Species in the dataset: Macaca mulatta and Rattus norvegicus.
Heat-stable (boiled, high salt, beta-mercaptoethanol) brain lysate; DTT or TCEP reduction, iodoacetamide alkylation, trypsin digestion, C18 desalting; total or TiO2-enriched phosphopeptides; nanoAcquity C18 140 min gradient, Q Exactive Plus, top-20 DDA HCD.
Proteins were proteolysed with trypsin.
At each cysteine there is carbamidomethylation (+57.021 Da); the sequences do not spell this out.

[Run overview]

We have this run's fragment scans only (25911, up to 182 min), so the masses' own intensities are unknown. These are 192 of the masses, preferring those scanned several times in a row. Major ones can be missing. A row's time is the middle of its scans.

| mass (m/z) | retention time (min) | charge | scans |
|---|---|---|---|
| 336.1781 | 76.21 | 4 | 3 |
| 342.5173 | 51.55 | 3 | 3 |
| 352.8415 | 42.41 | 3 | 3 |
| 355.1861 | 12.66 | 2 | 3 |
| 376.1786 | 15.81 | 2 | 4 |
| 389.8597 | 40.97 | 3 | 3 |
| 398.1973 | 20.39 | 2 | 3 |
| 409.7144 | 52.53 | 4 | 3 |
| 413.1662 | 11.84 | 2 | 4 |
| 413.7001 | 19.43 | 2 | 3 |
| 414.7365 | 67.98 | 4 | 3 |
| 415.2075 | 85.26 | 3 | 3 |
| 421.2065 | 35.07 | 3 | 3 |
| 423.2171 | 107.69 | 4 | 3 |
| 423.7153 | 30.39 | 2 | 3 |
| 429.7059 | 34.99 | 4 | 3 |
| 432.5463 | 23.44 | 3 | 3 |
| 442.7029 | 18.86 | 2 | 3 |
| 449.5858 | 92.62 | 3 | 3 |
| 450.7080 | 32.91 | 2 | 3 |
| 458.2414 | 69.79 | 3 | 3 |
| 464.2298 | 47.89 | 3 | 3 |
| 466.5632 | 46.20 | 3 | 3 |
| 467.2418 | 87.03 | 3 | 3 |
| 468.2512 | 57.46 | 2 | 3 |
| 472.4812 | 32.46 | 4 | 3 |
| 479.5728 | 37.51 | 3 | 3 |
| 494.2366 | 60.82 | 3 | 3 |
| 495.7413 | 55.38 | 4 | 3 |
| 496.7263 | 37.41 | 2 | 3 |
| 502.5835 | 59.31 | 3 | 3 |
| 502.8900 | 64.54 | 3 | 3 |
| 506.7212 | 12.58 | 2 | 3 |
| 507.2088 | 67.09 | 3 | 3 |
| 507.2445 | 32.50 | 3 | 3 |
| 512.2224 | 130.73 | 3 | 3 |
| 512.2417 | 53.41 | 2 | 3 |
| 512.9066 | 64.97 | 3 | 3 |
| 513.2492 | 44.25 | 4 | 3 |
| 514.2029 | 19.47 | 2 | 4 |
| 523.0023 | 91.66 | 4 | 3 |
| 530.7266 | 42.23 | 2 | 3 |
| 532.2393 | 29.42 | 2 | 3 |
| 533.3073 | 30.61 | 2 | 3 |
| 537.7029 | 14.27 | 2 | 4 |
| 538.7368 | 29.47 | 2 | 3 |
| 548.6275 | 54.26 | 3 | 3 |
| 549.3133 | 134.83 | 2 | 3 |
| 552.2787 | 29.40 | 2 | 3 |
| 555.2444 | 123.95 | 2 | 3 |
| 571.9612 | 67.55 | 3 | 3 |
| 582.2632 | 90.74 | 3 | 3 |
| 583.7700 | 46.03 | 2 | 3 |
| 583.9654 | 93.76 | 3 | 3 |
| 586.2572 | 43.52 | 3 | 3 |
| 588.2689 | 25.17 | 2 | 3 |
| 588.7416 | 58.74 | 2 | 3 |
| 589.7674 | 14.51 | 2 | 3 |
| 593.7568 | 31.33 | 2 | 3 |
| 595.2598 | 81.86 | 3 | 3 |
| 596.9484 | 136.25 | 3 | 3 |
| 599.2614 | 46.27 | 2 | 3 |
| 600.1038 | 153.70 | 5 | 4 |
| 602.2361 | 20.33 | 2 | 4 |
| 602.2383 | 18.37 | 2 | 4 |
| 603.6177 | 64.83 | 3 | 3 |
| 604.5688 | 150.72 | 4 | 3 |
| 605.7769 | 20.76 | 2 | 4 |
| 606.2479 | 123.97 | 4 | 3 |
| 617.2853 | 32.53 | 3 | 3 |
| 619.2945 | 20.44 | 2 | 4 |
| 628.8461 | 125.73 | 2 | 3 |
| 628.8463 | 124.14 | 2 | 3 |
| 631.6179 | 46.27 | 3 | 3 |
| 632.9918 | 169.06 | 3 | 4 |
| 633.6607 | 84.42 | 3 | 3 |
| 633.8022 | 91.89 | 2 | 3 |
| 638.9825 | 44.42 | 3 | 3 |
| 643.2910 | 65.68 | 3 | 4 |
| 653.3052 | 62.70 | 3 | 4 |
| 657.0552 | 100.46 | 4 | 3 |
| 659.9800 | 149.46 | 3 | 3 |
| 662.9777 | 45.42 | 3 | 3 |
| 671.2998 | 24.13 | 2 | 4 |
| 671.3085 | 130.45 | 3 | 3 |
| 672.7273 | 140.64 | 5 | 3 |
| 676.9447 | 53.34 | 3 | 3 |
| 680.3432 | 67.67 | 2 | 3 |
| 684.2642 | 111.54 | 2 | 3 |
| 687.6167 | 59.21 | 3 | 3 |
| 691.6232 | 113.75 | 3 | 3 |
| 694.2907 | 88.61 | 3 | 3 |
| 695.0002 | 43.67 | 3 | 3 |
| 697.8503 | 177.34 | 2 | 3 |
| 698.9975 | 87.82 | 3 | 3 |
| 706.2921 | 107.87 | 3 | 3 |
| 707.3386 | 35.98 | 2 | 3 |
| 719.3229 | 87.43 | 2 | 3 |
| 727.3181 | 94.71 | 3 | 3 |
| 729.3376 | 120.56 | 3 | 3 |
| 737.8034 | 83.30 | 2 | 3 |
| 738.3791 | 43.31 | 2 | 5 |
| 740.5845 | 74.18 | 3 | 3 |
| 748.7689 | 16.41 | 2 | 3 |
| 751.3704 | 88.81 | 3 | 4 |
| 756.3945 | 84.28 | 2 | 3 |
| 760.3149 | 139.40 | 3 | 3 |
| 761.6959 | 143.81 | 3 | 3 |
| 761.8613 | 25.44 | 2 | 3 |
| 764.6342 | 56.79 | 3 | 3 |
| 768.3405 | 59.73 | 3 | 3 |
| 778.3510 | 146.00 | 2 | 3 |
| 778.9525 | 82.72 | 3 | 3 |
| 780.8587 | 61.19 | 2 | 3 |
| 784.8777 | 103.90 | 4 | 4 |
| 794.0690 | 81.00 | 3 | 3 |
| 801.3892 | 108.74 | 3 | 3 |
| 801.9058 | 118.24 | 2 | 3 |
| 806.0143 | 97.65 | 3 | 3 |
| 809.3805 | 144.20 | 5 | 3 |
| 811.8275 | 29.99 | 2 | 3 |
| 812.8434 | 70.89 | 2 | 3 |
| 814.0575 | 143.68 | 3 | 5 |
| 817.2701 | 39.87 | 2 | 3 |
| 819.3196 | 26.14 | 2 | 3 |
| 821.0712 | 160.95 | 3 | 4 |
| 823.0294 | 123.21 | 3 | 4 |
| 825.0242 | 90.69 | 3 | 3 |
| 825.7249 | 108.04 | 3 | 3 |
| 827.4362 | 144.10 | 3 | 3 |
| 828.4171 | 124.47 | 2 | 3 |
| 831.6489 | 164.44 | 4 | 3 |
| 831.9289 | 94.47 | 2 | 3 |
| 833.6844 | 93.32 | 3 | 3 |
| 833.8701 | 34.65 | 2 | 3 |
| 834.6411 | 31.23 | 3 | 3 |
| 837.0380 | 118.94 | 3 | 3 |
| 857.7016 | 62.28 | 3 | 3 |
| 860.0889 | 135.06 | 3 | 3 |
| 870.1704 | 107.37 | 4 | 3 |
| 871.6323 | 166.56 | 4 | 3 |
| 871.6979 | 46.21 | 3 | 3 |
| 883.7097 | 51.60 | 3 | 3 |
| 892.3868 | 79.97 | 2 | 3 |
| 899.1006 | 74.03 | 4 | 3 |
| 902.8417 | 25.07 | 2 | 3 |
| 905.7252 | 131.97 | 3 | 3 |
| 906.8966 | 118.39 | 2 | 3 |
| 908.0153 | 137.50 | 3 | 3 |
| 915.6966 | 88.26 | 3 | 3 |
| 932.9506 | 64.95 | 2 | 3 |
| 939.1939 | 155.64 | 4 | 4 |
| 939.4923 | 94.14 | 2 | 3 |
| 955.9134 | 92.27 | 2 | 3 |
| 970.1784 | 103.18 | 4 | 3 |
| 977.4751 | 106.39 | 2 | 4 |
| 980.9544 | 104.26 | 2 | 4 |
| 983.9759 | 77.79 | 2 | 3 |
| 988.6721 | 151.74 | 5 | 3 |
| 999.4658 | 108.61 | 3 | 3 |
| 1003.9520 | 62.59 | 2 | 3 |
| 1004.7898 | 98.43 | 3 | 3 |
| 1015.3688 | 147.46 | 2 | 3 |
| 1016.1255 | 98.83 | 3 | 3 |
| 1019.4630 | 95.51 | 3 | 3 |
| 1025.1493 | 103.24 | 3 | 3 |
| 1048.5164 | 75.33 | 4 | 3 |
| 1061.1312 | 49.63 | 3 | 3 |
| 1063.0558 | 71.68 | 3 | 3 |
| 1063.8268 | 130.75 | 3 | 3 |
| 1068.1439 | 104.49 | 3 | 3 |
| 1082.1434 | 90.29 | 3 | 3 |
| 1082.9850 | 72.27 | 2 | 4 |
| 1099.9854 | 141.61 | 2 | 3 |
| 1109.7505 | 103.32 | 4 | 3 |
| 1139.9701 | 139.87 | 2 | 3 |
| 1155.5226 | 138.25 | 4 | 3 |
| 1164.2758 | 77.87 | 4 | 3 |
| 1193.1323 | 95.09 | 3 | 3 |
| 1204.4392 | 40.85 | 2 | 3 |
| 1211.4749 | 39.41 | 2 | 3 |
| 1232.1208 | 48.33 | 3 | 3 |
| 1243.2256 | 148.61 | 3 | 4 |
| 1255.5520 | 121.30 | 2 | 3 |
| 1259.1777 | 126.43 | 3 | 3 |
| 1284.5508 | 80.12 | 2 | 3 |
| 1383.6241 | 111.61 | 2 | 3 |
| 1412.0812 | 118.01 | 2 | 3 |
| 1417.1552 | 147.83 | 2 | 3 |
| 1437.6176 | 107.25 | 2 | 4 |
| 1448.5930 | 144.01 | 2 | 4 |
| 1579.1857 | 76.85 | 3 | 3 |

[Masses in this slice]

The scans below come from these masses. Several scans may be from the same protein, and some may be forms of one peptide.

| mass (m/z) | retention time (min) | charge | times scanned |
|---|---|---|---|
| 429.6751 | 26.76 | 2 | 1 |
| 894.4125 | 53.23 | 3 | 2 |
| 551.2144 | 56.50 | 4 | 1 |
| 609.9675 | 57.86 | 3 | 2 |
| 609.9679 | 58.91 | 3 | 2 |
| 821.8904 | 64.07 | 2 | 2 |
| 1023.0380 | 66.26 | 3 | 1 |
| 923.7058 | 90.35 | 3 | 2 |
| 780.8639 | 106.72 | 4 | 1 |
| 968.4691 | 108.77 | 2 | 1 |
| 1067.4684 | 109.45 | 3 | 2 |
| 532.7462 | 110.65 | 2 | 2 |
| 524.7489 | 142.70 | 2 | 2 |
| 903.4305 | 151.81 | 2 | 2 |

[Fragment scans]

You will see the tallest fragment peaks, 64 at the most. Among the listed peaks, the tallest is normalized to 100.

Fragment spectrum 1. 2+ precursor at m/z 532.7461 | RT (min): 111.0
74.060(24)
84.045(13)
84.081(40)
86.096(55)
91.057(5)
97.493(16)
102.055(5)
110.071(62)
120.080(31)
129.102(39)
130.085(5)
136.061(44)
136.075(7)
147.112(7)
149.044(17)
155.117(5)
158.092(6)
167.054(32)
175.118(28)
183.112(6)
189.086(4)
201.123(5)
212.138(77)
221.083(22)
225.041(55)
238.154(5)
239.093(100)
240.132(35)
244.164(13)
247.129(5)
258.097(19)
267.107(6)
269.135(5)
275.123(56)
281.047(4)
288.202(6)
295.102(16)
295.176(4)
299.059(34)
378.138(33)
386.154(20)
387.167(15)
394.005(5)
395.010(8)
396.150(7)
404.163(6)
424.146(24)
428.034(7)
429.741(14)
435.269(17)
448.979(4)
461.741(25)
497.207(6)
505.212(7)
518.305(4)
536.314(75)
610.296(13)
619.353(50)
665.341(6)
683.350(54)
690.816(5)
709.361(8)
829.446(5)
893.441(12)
Annotation:
m/z 536.314: y4
m/z 86.096: imm L/I
m/z 683.350: y5
m/z 619.353: y5-CH4SO
m/z 120.080: imm F
m/z 175.118: y1
m/z 74.060: a1
m/z 435.269: y3
m/z 665.341: y5-H2O
m/z 288.202: y2
m/z 158.092: y1-NH3
m/z 518.305: y4-H2O
Ranked matches:
1. TS[Phospho]LM[Oxidation]TFLR - 80%
2. T[Phospho]SLM[Oxidation]TFLR - 20%

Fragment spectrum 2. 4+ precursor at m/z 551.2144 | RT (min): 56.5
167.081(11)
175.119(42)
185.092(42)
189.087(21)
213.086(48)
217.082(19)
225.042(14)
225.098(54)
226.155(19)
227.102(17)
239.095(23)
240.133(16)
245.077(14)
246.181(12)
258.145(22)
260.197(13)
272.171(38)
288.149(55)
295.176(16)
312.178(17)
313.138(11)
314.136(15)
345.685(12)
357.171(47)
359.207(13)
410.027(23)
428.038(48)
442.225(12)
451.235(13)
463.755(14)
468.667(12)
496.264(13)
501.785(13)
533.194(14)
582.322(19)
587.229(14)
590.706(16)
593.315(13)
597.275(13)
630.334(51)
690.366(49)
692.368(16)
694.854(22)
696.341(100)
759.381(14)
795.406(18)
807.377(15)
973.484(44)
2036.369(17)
Annotation:
m/z 696.341: y6-H3PO4
m/z 225.098: b2
m/z 175.119: y1
m/z 795.406: y7-H3PO4
m/z 312.178: y2
m/z 590.706: b10++
m/z 533.194: b9++
m/z 597.275: y5-H3PO4
m/z 468.667: b8++
Ranked matches:
1. SHSHQDEDEDEVVS[Phospho]SEHR - 55%
2. SHSHQDEDEDEVVSS[Phospho]EHR - 40%

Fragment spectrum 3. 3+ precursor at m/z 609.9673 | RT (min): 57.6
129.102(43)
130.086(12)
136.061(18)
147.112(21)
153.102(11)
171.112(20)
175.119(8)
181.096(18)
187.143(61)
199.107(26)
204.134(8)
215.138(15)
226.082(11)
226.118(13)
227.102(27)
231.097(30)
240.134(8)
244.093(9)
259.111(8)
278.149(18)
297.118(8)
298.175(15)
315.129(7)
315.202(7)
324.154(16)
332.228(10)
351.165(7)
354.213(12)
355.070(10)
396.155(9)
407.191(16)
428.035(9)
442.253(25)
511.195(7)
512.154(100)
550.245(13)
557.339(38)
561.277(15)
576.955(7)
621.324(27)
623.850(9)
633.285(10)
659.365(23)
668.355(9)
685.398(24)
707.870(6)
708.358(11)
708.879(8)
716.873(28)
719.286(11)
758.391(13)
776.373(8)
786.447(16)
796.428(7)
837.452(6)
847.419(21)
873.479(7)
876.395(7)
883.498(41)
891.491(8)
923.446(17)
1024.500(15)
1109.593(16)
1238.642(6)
Annotation:
m/z 187.143: a2
m/z 129.102: y1-H2O
m/z 883.498: y9
m/z 557.339: y5
m/z 716.873: y14++
m/z 621.324: b6-H3PO4
m/z 227.102: internal PE
m/z 199.107: internal PT
m/z 442.253: y9++
m/z 685.398: y7
m/z 847.419: b8-H3PO4
m/z 147.112: y1
m/z 171.112: internal PT-CO
m/z 181.096: internal PT-H2O
m/z 324.154: internal PPE
m/z 786.447: y8
m/z 1109.593: y11
m/z 215.138: b2
m/z 298.175: b3-H3PO4
m/z 758.391: y15-H3PO4++
m/z 226.118: internal PQ
m/z 130.086: y1-NH3
m/z 354.213: internal PQK
m/z 708.358: y14-NH3++
m/z 332.228: y3
m/z 396.155: b3
m/z 204.134: y2
m/z 315.202: y3-NH3
m/z 707.870: y14-H2O++
m/z 1238.642: y12
Ranked matches:
1. TIT[Phospho]PPEPEPTGAPQKGK - 99%

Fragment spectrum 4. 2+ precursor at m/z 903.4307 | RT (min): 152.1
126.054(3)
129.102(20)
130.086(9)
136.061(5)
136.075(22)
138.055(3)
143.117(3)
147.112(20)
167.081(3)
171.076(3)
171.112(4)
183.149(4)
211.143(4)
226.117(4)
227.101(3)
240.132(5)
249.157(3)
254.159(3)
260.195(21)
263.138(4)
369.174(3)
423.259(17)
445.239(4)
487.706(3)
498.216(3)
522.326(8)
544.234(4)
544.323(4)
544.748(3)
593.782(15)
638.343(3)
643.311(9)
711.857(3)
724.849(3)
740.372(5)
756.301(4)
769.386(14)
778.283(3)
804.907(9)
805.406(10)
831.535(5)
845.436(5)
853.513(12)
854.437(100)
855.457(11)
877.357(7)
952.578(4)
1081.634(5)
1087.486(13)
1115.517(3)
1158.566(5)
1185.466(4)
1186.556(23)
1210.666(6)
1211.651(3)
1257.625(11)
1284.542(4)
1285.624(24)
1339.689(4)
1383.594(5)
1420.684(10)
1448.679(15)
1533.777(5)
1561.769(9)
Annotation:
m/z 854.437: parent-H3PO4++
m/z 129.102: y1-H2O
m/z 147.112: y1
m/z 1448.679: b12
m/z 130.086: y1-NH3
m/z 1561.769: b14-H3PO4
m/z 1210.666: y10-H3PO4
m/z 227.101: b2
m/z 369.174: internal PPSS
m/z 498.216: b5
Ranked matches:
1. EPPSSS[Phospho]RLETQRNPK - 50%
2. EPPSSSRLET[Phospho]QRNPK - 20%
3. EPPS[Phospho]SSRLETQRNPK - 10%
4. EPPSS[Phospho]SRLETQRNPK - 10%

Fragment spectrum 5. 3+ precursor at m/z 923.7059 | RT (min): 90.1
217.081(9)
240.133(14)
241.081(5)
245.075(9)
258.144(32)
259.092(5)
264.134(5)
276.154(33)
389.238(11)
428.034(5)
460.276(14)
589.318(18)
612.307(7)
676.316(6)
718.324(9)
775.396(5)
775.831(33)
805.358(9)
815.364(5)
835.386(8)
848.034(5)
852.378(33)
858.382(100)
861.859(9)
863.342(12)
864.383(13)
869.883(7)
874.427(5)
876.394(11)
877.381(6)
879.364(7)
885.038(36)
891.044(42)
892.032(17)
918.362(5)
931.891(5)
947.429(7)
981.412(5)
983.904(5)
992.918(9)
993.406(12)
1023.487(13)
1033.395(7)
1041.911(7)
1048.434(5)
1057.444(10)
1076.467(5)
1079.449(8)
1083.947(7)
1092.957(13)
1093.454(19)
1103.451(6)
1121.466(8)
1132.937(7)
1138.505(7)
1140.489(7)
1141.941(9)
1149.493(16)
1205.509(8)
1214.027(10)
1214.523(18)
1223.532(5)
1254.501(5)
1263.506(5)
Annotation: -
Ranked matches: no peptide assigned

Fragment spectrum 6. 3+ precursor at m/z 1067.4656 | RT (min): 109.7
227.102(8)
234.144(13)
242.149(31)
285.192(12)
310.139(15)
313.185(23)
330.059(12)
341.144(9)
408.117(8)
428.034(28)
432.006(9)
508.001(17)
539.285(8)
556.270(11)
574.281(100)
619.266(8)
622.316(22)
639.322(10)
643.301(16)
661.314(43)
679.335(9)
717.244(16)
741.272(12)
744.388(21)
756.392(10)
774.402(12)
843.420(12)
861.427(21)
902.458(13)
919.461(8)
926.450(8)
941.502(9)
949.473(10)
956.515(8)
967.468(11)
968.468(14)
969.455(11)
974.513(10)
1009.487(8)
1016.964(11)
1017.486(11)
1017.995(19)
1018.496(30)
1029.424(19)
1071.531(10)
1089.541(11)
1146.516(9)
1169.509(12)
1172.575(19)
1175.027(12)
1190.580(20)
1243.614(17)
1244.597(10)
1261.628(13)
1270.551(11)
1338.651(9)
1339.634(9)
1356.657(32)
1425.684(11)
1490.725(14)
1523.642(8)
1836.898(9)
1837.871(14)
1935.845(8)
Annotation:
m/z 574.281: y6
m/z 661.314: y7
m/z 242.149: b3
m/z 313.185: b4
m/z 622.316: b7-H3PO4
m/z 861.427: y9
m/z 1190.580: y12
m/z 1172.575: y12-H2O
m/z 1029.424: b10-H2O
m/z 1243.614: y13-H2O
m/z 643.301: y7-H2O
m/z 1261.628: y13
m/z 234.144: y2
m/z 843.420: y9-H2O
m/z 774.402: y8
m/z 285.192: a4
m/z 1089.541: y11
m/z 556.270: y6-H2O
m/z 974.513: y10
m/z 1071.531: y11-H2O
m/z 756.392: y8-H2O
m/z 1244.597: y13-NH3
m/z 949.473: b10-H3PO4
m/z 341.144: internal PGGE
m/z 539.285: b6
m/z 956.515: y10-H2O
m/z 227.102: internal PE
m/z 408.117: internal PET[Phospho]
Ranked matches:
1. AGLAPET[Phospho]PETPAGAS[Phospho]ETAQATDLSLSPGGESK - 25%
2. AGLAPET[Phospho]PET[Phospho]PAGASETAQATDLSLSPGGESK - 25%
3. AGLAPET[Phospho]PETPAGASET[Phospho]AQATDLSLSPGGESK - 15%
4. AGLAPETPET[Phospho]PAGAS[Phospho]ETAQATDLSLSPGGESK - 10%

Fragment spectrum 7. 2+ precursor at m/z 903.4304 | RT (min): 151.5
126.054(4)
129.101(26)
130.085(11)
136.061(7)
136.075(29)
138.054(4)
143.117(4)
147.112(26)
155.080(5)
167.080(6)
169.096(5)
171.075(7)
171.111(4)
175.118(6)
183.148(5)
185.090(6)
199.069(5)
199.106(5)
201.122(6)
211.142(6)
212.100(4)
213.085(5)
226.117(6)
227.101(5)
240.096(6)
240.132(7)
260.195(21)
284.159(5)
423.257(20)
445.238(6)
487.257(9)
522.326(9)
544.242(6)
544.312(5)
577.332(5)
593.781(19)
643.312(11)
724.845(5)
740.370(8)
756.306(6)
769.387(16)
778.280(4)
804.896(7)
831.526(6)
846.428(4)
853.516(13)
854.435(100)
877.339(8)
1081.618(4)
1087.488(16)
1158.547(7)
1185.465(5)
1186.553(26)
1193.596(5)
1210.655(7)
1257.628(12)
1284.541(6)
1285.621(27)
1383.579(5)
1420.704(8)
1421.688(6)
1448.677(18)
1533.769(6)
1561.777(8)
Annotation:
m/z 854.435: parent-H3PO4++
m/z 147.112: y1
m/z 129.101: y1-H2O
m/z 1448.677: b12
m/z 130.085: y1-NH3
m/z 1561.777: b14-H3PO4
m/z 1210.655: y10-H3PO4
m/z 199.106: a2
m/z 227.101: b2
Ranked matches:
1. EPPSSS[Phospho]RLETQRNPK - 25%
2. EPPSSSRLET[Phospho]QRNPK - 20%
3. EPPS[Phospho]SSRLETQRNPK - 10%
4. EPPSS[Phospho]SRLETQRNPK - 10%

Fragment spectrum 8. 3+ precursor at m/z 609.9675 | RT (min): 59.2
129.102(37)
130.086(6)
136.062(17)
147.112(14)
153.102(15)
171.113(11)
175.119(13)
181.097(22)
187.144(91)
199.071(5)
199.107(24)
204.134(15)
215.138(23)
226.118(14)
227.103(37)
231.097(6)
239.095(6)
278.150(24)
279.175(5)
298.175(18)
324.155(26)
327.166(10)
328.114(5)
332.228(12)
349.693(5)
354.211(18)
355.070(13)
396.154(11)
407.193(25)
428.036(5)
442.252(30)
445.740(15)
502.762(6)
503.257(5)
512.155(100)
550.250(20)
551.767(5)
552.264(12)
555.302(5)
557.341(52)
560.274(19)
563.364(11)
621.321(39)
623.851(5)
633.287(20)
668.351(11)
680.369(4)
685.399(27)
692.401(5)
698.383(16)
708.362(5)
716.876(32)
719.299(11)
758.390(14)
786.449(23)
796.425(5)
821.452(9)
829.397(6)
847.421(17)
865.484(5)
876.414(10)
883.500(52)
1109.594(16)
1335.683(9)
Same precursor as scan 3, but 2 min later. Recurring here: scan 3's y3, y5, y7, y8, y9, y9++, y11 and y14++.
Annotation:
m/z 187.144: a2
m/z 557.341: y5
m/z 883.500: y9
m/z 621.321: b6-H3PO4
m/z 129.102: y1-H2O
m/z 227.103: internal PE
m/z 716.876: y14++
m/z 442.252: y9++
m/z 685.399: y7
m/z 324.155: internal PPE
m/z 199.107: internal PT
m/z 786.449: y8
m/z 215.138: b2
m/z 181.097: internal PT-H2O
m/z 550.250: internal PPEPE
m/z 298.175: b3-H3PO4
m/z 354.211: internal PQK
m/z 847.421: b8-H3PO4
m/z 1109.594: y11
m/z 204.134: y2
m/z 226.118: internal PQ
m/z 758.390: y15-H3PO4++
m/z 147.112: y1
m/z 332.228: y3
m/z 668.351: y13++
m/z 719.299: b6
m/z 171.113: internal PT-CO
m/z 396.154: b3
m/z 327.166: internal PTGA
m/z 1335.683: y13
m/z 130.086: y1-NH3
m/z 865.484: y9-H2O
m/z 708.362: y14-NH3++
m/z 555.302: y11++
m/z 279.175: y5++
Ranked matches:
1. TIT[Phospho]PPEPEPTGAPQKGK - 99%

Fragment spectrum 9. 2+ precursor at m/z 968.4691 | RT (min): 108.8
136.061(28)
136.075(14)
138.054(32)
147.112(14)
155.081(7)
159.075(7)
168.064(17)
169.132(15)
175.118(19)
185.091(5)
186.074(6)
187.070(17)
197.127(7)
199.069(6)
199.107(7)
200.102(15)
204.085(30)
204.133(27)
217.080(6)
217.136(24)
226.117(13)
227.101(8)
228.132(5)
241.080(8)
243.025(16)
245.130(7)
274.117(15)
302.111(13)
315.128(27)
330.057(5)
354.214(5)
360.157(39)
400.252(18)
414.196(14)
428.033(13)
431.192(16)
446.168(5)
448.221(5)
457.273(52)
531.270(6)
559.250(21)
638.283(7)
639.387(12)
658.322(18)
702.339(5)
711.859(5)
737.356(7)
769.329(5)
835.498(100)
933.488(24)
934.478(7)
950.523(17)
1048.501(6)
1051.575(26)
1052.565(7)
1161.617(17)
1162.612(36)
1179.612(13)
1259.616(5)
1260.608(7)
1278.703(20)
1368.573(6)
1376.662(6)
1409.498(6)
Annotation:
m/z 835.498: y9-H3PO4
m/z 457.273: y5
m/z 360.157: b3
m/z 315.128: internal DAQ
m/z 204.133: y2
m/z 1051.575: y11-H3PO4
m/z 217.136: a2
m/z 559.250: b5
m/z 1278.703: y13-H3PO4
m/z 658.322: b6
m/z 400.252: y4
m/z 950.523: y10-H3PO4
m/z 187.070: internal DA
m/z 431.192: b4
m/z 169.132: internal PV-CO
m/z 200.102: internal AQ
m/z 147.112: y1
m/z 414.196: internal DAQV
m/z 245.130: b2
m/z 155.081: internal GP
m/z 159.075: internal DA-CO
m/z 197.127: internal PV
m/z 737.356: y7
m/z 1376.662: y13
m/z 1048.501: y10
m/z 217.080: internal TD
m/z 199.069: internal TD-H2O
m/z 228.132: internal QV
Ranked matches:
1. MLDAQVQTDPVS[Phospho]IGPVGK selected as M+1 - 99%

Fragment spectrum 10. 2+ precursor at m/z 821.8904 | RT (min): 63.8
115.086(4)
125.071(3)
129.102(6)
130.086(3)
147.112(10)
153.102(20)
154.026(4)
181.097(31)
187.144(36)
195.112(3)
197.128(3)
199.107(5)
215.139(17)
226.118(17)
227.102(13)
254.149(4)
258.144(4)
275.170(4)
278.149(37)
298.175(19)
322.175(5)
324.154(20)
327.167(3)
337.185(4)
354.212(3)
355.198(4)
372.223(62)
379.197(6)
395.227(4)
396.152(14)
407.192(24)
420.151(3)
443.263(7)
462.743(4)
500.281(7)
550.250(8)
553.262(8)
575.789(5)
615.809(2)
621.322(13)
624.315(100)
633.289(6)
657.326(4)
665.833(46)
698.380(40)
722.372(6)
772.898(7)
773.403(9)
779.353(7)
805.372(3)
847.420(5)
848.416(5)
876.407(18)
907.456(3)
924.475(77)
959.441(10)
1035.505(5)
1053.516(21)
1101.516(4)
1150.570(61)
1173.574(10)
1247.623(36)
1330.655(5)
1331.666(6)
Relative to scan 3, the neutral mass is about 185.11 Da lighter. Shared peaks include that scan's b2, b3 and y1. Shifted by that mass: that scan's y5 to 372.223 (y3 here), y7 to 500.281 (y5 here), y9 to 698.380 (y7 here), y11 to 924.475 (y9 here), y12 to 1053.516 (y10 here).
Annotation:
m/z 624.315: y12++
m/z 924.475: y9
m/z 372.223: y3
m/z 1150.570: y11
m/z 665.833: y13-H3PO4++
m/z 698.380: y7
m/z 1247.623: y12
m/z 187.144: a2
m/z 181.097: internal PT-H2O
m/z 1053.516: y10
m/z 324.154: internal PPE
m/z 298.175: b3-H3PO4
m/z 215.139: b2
m/z 226.118: internal PQ
m/z 396.152: b3
m/z 621.322: b6-H3PO4
m/z 227.102: internal PE
m/z 147.112: y1
m/z 1173.574: b12-H3PO4
m/z 773.403: parent-H3PO4++ iso1
m/z 553.262: internal PEPTGA
m/z 550.250: internal PPEPE
m/z 772.898: parent-H3PO4++
m/z 500.281: y5
m/z 443.263: y4
m/z 129.102: y1-H2O
m/z 722.372: y14-H3PO4++
m/z 1331.666: y13-H3PO4 iso1
m/z 199.107: internal PT
m/z 1330.655: y13-H3PO4
m/z 1035.505: y10-H2O
m/z 575.789: y11++
m/z 847.420: b8-H3PO4
m/z 258.144: y2-NH3
m/z 395.227: b4-H3PO4
m/z 462.743: y9++
m/z 275.170: y2
m/z 355.198: y3-NH3
m/z 130.086: y1-NH3
m/z 197.128: b2-H2O
m/z 327.167: internal PTGA
m/z 907.456: y9-NH3
m/z 195.112: internal PP
m/z 354.212: y3-H2O
Ranked matches:
1. TIT[Phospho]PPEPEPTGAPQK - 99%

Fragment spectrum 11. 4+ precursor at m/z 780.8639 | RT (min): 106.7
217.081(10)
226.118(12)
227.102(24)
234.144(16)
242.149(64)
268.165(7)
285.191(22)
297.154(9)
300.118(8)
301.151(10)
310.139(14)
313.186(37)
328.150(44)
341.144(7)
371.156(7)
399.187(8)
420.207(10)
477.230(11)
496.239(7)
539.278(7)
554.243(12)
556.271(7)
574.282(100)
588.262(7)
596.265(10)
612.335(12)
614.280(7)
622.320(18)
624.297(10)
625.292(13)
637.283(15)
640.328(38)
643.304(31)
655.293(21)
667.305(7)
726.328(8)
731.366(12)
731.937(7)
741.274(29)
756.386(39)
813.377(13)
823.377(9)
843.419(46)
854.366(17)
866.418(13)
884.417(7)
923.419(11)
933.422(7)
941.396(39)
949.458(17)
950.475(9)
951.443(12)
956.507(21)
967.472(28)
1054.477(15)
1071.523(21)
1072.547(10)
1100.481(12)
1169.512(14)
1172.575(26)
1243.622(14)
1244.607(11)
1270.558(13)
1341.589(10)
Annotation:
m/z 574.282: y6
m/z 242.149: b3
m/z 843.419: y9-H3PO4
m/z 328.150: internal PET
m/z 941.396: y9
m/z 756.386: y8-H3PO4
m/z 640.328: b7
m/z 313.186: b4
m/z 643.304: y7-H3PO4
m/z 741.274: y7
m/z 967.472: b10
m/z 1172.575: y12-H3PO4
m/z 227.102: internal PE
m/z 285.191: a4
m/z 956.507: y10-H3PO4
m/z 655.293: internal PETPET
m/z 1071.523: y11-H3PO4
m/z 622.320: b7-H2O
m/z 854.366: y8
m/z 949.458: b10-H2O
m/z 234.144: y2
m/z 1054.477: y10
m/z 1243.622: y13-H3PO4
m/z 310.139: internal PET-H2O
m/z 1169.512: y11
m/z 866.418: b9
m/z 1270.558: y12
m/z 554.243: internal PETPE
m/z 226.118: internal PAG
m/z 612.335: a7
m/z 477.230: y5
m/z 420.207: y4
m/z 1341.589: y13
m/z 217.081: internal SE
m/z 301.151: internal TAQ
m/z 297.154: internal PAGA
m/z 399.187: internal APET
m/z 726.328: y14-H2O++
m/z 556.271: y6-H2O
m/z 341.144: internal PGGE
m/z 496.239: internal PETPA
m/z 539.278: b6
Ranked matches:
1. AGLAPETPETPAGASETAQATDLSLS[Phospho]PGGESK - 99%

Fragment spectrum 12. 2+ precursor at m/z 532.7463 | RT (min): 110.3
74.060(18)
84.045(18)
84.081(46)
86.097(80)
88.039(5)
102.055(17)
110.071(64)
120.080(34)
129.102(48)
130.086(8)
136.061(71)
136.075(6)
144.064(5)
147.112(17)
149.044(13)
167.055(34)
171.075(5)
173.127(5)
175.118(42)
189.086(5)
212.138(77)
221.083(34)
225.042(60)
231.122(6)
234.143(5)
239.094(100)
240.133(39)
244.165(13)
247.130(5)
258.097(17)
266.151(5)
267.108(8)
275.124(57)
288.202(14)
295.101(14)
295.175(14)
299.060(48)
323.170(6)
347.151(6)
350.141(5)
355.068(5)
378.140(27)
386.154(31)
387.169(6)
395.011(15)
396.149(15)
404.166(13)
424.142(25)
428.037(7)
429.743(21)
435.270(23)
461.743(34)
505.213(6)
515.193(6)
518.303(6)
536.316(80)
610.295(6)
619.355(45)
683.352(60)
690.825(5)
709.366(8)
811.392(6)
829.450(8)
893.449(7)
Annotation:
m/z 86.097: imm L/I
m/z 536.316: y4
m/z 683.352: y5
m/z 619.355: y5-CH4SO
m/z 175.118: y1
m/z 120.080: imm F
m/z 435.270: y3
m/z 74.060: a1
m/z 288.202: y2
m/z 518.303: y4-H2O
m/z 171.075: b2-H3PO4
Ranked matches:
1. TS[Phospho]LM[Oxidation]TFLR - 85%
2. T[Phospho]SLM[Oxidation]TFLR - 10%

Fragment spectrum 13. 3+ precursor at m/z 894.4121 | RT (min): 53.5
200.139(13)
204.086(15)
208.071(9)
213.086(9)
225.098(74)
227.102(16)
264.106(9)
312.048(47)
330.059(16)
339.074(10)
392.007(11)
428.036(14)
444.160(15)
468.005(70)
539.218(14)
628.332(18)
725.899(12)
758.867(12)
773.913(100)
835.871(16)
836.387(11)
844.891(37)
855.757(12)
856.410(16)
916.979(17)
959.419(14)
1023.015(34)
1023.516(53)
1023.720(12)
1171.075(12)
Annotation:
m/z 773.913: y14++
m/z 225.098: b2
m/z 1023.516: y19++ iso1
m/z 1023.015: y19++
m/z 628.332: y11++
m/z 916.979: y17++
m/z 539.218: b6-H3PO4
Ranked matches:
1. SHSGTS[Phospho]PDNTAPPPPPPRPQPSHSR - 40%
2. SHS[Phospho]GTSPDNTAPPPPPPRPQPSHSR - 15%

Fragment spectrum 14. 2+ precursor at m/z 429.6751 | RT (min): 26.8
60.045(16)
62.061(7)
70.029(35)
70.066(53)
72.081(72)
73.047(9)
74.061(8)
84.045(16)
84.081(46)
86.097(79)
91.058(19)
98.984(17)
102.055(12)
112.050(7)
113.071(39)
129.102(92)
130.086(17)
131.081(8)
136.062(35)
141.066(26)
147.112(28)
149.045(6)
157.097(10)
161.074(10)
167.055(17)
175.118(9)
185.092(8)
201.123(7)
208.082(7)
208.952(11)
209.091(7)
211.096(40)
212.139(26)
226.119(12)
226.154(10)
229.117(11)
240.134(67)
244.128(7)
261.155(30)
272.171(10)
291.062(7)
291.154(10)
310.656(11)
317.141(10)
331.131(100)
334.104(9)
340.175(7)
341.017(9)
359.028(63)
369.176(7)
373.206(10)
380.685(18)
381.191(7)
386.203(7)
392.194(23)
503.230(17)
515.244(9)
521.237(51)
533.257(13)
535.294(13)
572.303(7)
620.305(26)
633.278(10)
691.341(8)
Annotation:
m/z 129.102: y1-H2O
m/z 72.081: imm V
m/z 240.134: b3-H3PO4
m/z 521.237: y4
m/z 84.081: imm K-NH3
m/z 261.155: y2
m/z 147.112: y1
m/z 620.305: y5
m/z 141.066: b2-H3PO4
m/z 392.194: y3
m/z 380.685: parent-H3PO4++
m/z 503.230: y4-H2O
m/z 130.086: y1-NH3
m/z 84.045: imm E-H2O
m/z 102.055: imm E
m/z 310.656: y5++
m/z 691.341: y6
m/z 244.128: y2-NH3
m/z 369.176: b4-H3PO4
Ranked matches:
1. S[Phospho]AVEMNK - 99%

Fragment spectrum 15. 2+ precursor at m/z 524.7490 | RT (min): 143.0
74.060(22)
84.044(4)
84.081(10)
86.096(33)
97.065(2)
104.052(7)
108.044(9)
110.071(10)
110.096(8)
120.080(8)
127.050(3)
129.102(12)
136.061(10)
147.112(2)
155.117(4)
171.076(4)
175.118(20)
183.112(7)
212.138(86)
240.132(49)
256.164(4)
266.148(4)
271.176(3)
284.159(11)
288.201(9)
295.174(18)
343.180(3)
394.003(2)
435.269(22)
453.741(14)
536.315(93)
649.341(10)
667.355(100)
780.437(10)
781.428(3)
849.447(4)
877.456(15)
Compared with scan 12, this peptide measures about 15.99 Da lighter. The peaks in common include that scan's y1, y2, y3 and y4. Shifted by that mass: scan 12's y5 to 667.355.
Annotation:
m/z 667.355: y5
m/z 536.315: y4
m/z 86.096: imm L/I
m/z 74.060: a1
m/z 435.269: y3
m/z 175.118: y1
m/z 284.159: b3-H3PO4
m/z 649.341: y5-H2O
m/z 780.437: y6
m/z 288.201: y2
m/z 120.080: imm F
m/z 104.052: imm M
m/z 171.076: b2-H3PO4
m/z 271.176: y2-NH3
Ranked matches:
1. TS[Phospho]LMTFLR - 75%
2. T[Phospho]SLMTFLR - 25%

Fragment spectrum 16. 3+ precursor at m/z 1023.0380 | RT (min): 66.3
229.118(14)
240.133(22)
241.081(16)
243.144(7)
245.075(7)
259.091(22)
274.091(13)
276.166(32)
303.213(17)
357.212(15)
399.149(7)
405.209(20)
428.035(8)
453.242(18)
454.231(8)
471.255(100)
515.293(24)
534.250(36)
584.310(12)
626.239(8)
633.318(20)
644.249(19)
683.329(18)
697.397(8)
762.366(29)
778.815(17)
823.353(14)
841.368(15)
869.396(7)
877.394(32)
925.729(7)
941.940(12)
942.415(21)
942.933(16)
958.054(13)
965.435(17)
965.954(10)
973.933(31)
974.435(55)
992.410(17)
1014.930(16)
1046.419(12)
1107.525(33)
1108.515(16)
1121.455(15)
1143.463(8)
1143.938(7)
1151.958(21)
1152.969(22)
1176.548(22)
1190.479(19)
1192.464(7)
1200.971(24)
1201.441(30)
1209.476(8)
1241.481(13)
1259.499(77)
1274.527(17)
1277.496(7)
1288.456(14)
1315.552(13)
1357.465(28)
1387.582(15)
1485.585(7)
Annotation: -
Ranked matches: no reliable match

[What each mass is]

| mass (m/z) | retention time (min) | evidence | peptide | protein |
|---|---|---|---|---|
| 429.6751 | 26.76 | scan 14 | S[Phospho]AVEMNK | Brain enriched myelin associated protein 1 (G7N4H9) |
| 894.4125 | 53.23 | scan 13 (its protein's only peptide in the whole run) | SHSGTS[Phospho]PDNTAPPPPPPRPQPSHSR (only a guess) | REPS1, if the peptide is right (rests on one peptide) |
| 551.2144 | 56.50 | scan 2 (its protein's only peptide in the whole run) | SHSHQDEDEDEVVS[Phospho]SEHR (site uncertain) | Histidine rich calcium binding protein (A0A5F8APL3) (rests on one peptide) |
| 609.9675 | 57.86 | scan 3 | TIT[Phospho]PPEPEPTGAPQKGK | Brain enriched myelin associated protein 1 (G7N4H9) |
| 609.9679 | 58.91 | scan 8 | TIT[Phospho]PPEPEPTGAPQKGK | Brain enriched myelin associated protein 1 (G7N4H9) |
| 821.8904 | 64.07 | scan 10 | TIT[Phospho]PPEPEPTGAPQK | Brain enriched myelin associated protein 1 (G7N4H9) |
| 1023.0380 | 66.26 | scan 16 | unknown | - |
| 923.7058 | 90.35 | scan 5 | unknown | - |
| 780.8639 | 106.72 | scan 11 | AGLAPETPETPAGASETAQATDLSLS[Phospho]PGGESK | PRRT2 |
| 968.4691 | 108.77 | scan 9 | MLDAQVQTDPVS[Phospho]IGPVGK selected as M+1 | Brain enriched myelin associated protein 1 (G7N4H9) |
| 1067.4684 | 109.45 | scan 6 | AGLAPET[Phospho]PETPAGAS[Phospho]ETAQATDLSLSPGGESK (only a guess) | PRRT2, if the peptide is right |
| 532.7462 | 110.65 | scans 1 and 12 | TS[Phospho]LM[Oxidation]TFLR (site uncertain) | Brain enriched myelin associated protein 1 (G7N4H9) |
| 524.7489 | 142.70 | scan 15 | TS[Phospho]LMTFLR (site uncertain) | Brain enriched myelin associated protein 1 (G7N4H9) |
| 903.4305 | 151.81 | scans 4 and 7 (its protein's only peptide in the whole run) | EPPSSS[Phospho]RLETQRNPK (site uncertain) | Zinc finger FYVE domain-containing protein 21 (A0A5F7ZQ90) (rests on one peptide) |

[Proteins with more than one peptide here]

- Scans 1, 3, 8, 9, 10, 12, 14 and 15: 5 peptides of Brain enriched myelin associated protein 1 (EGK_02280, G7N4H9). These scans cover residues 472-479, 489-505, 514-520 and 574-591 of its 614 residues.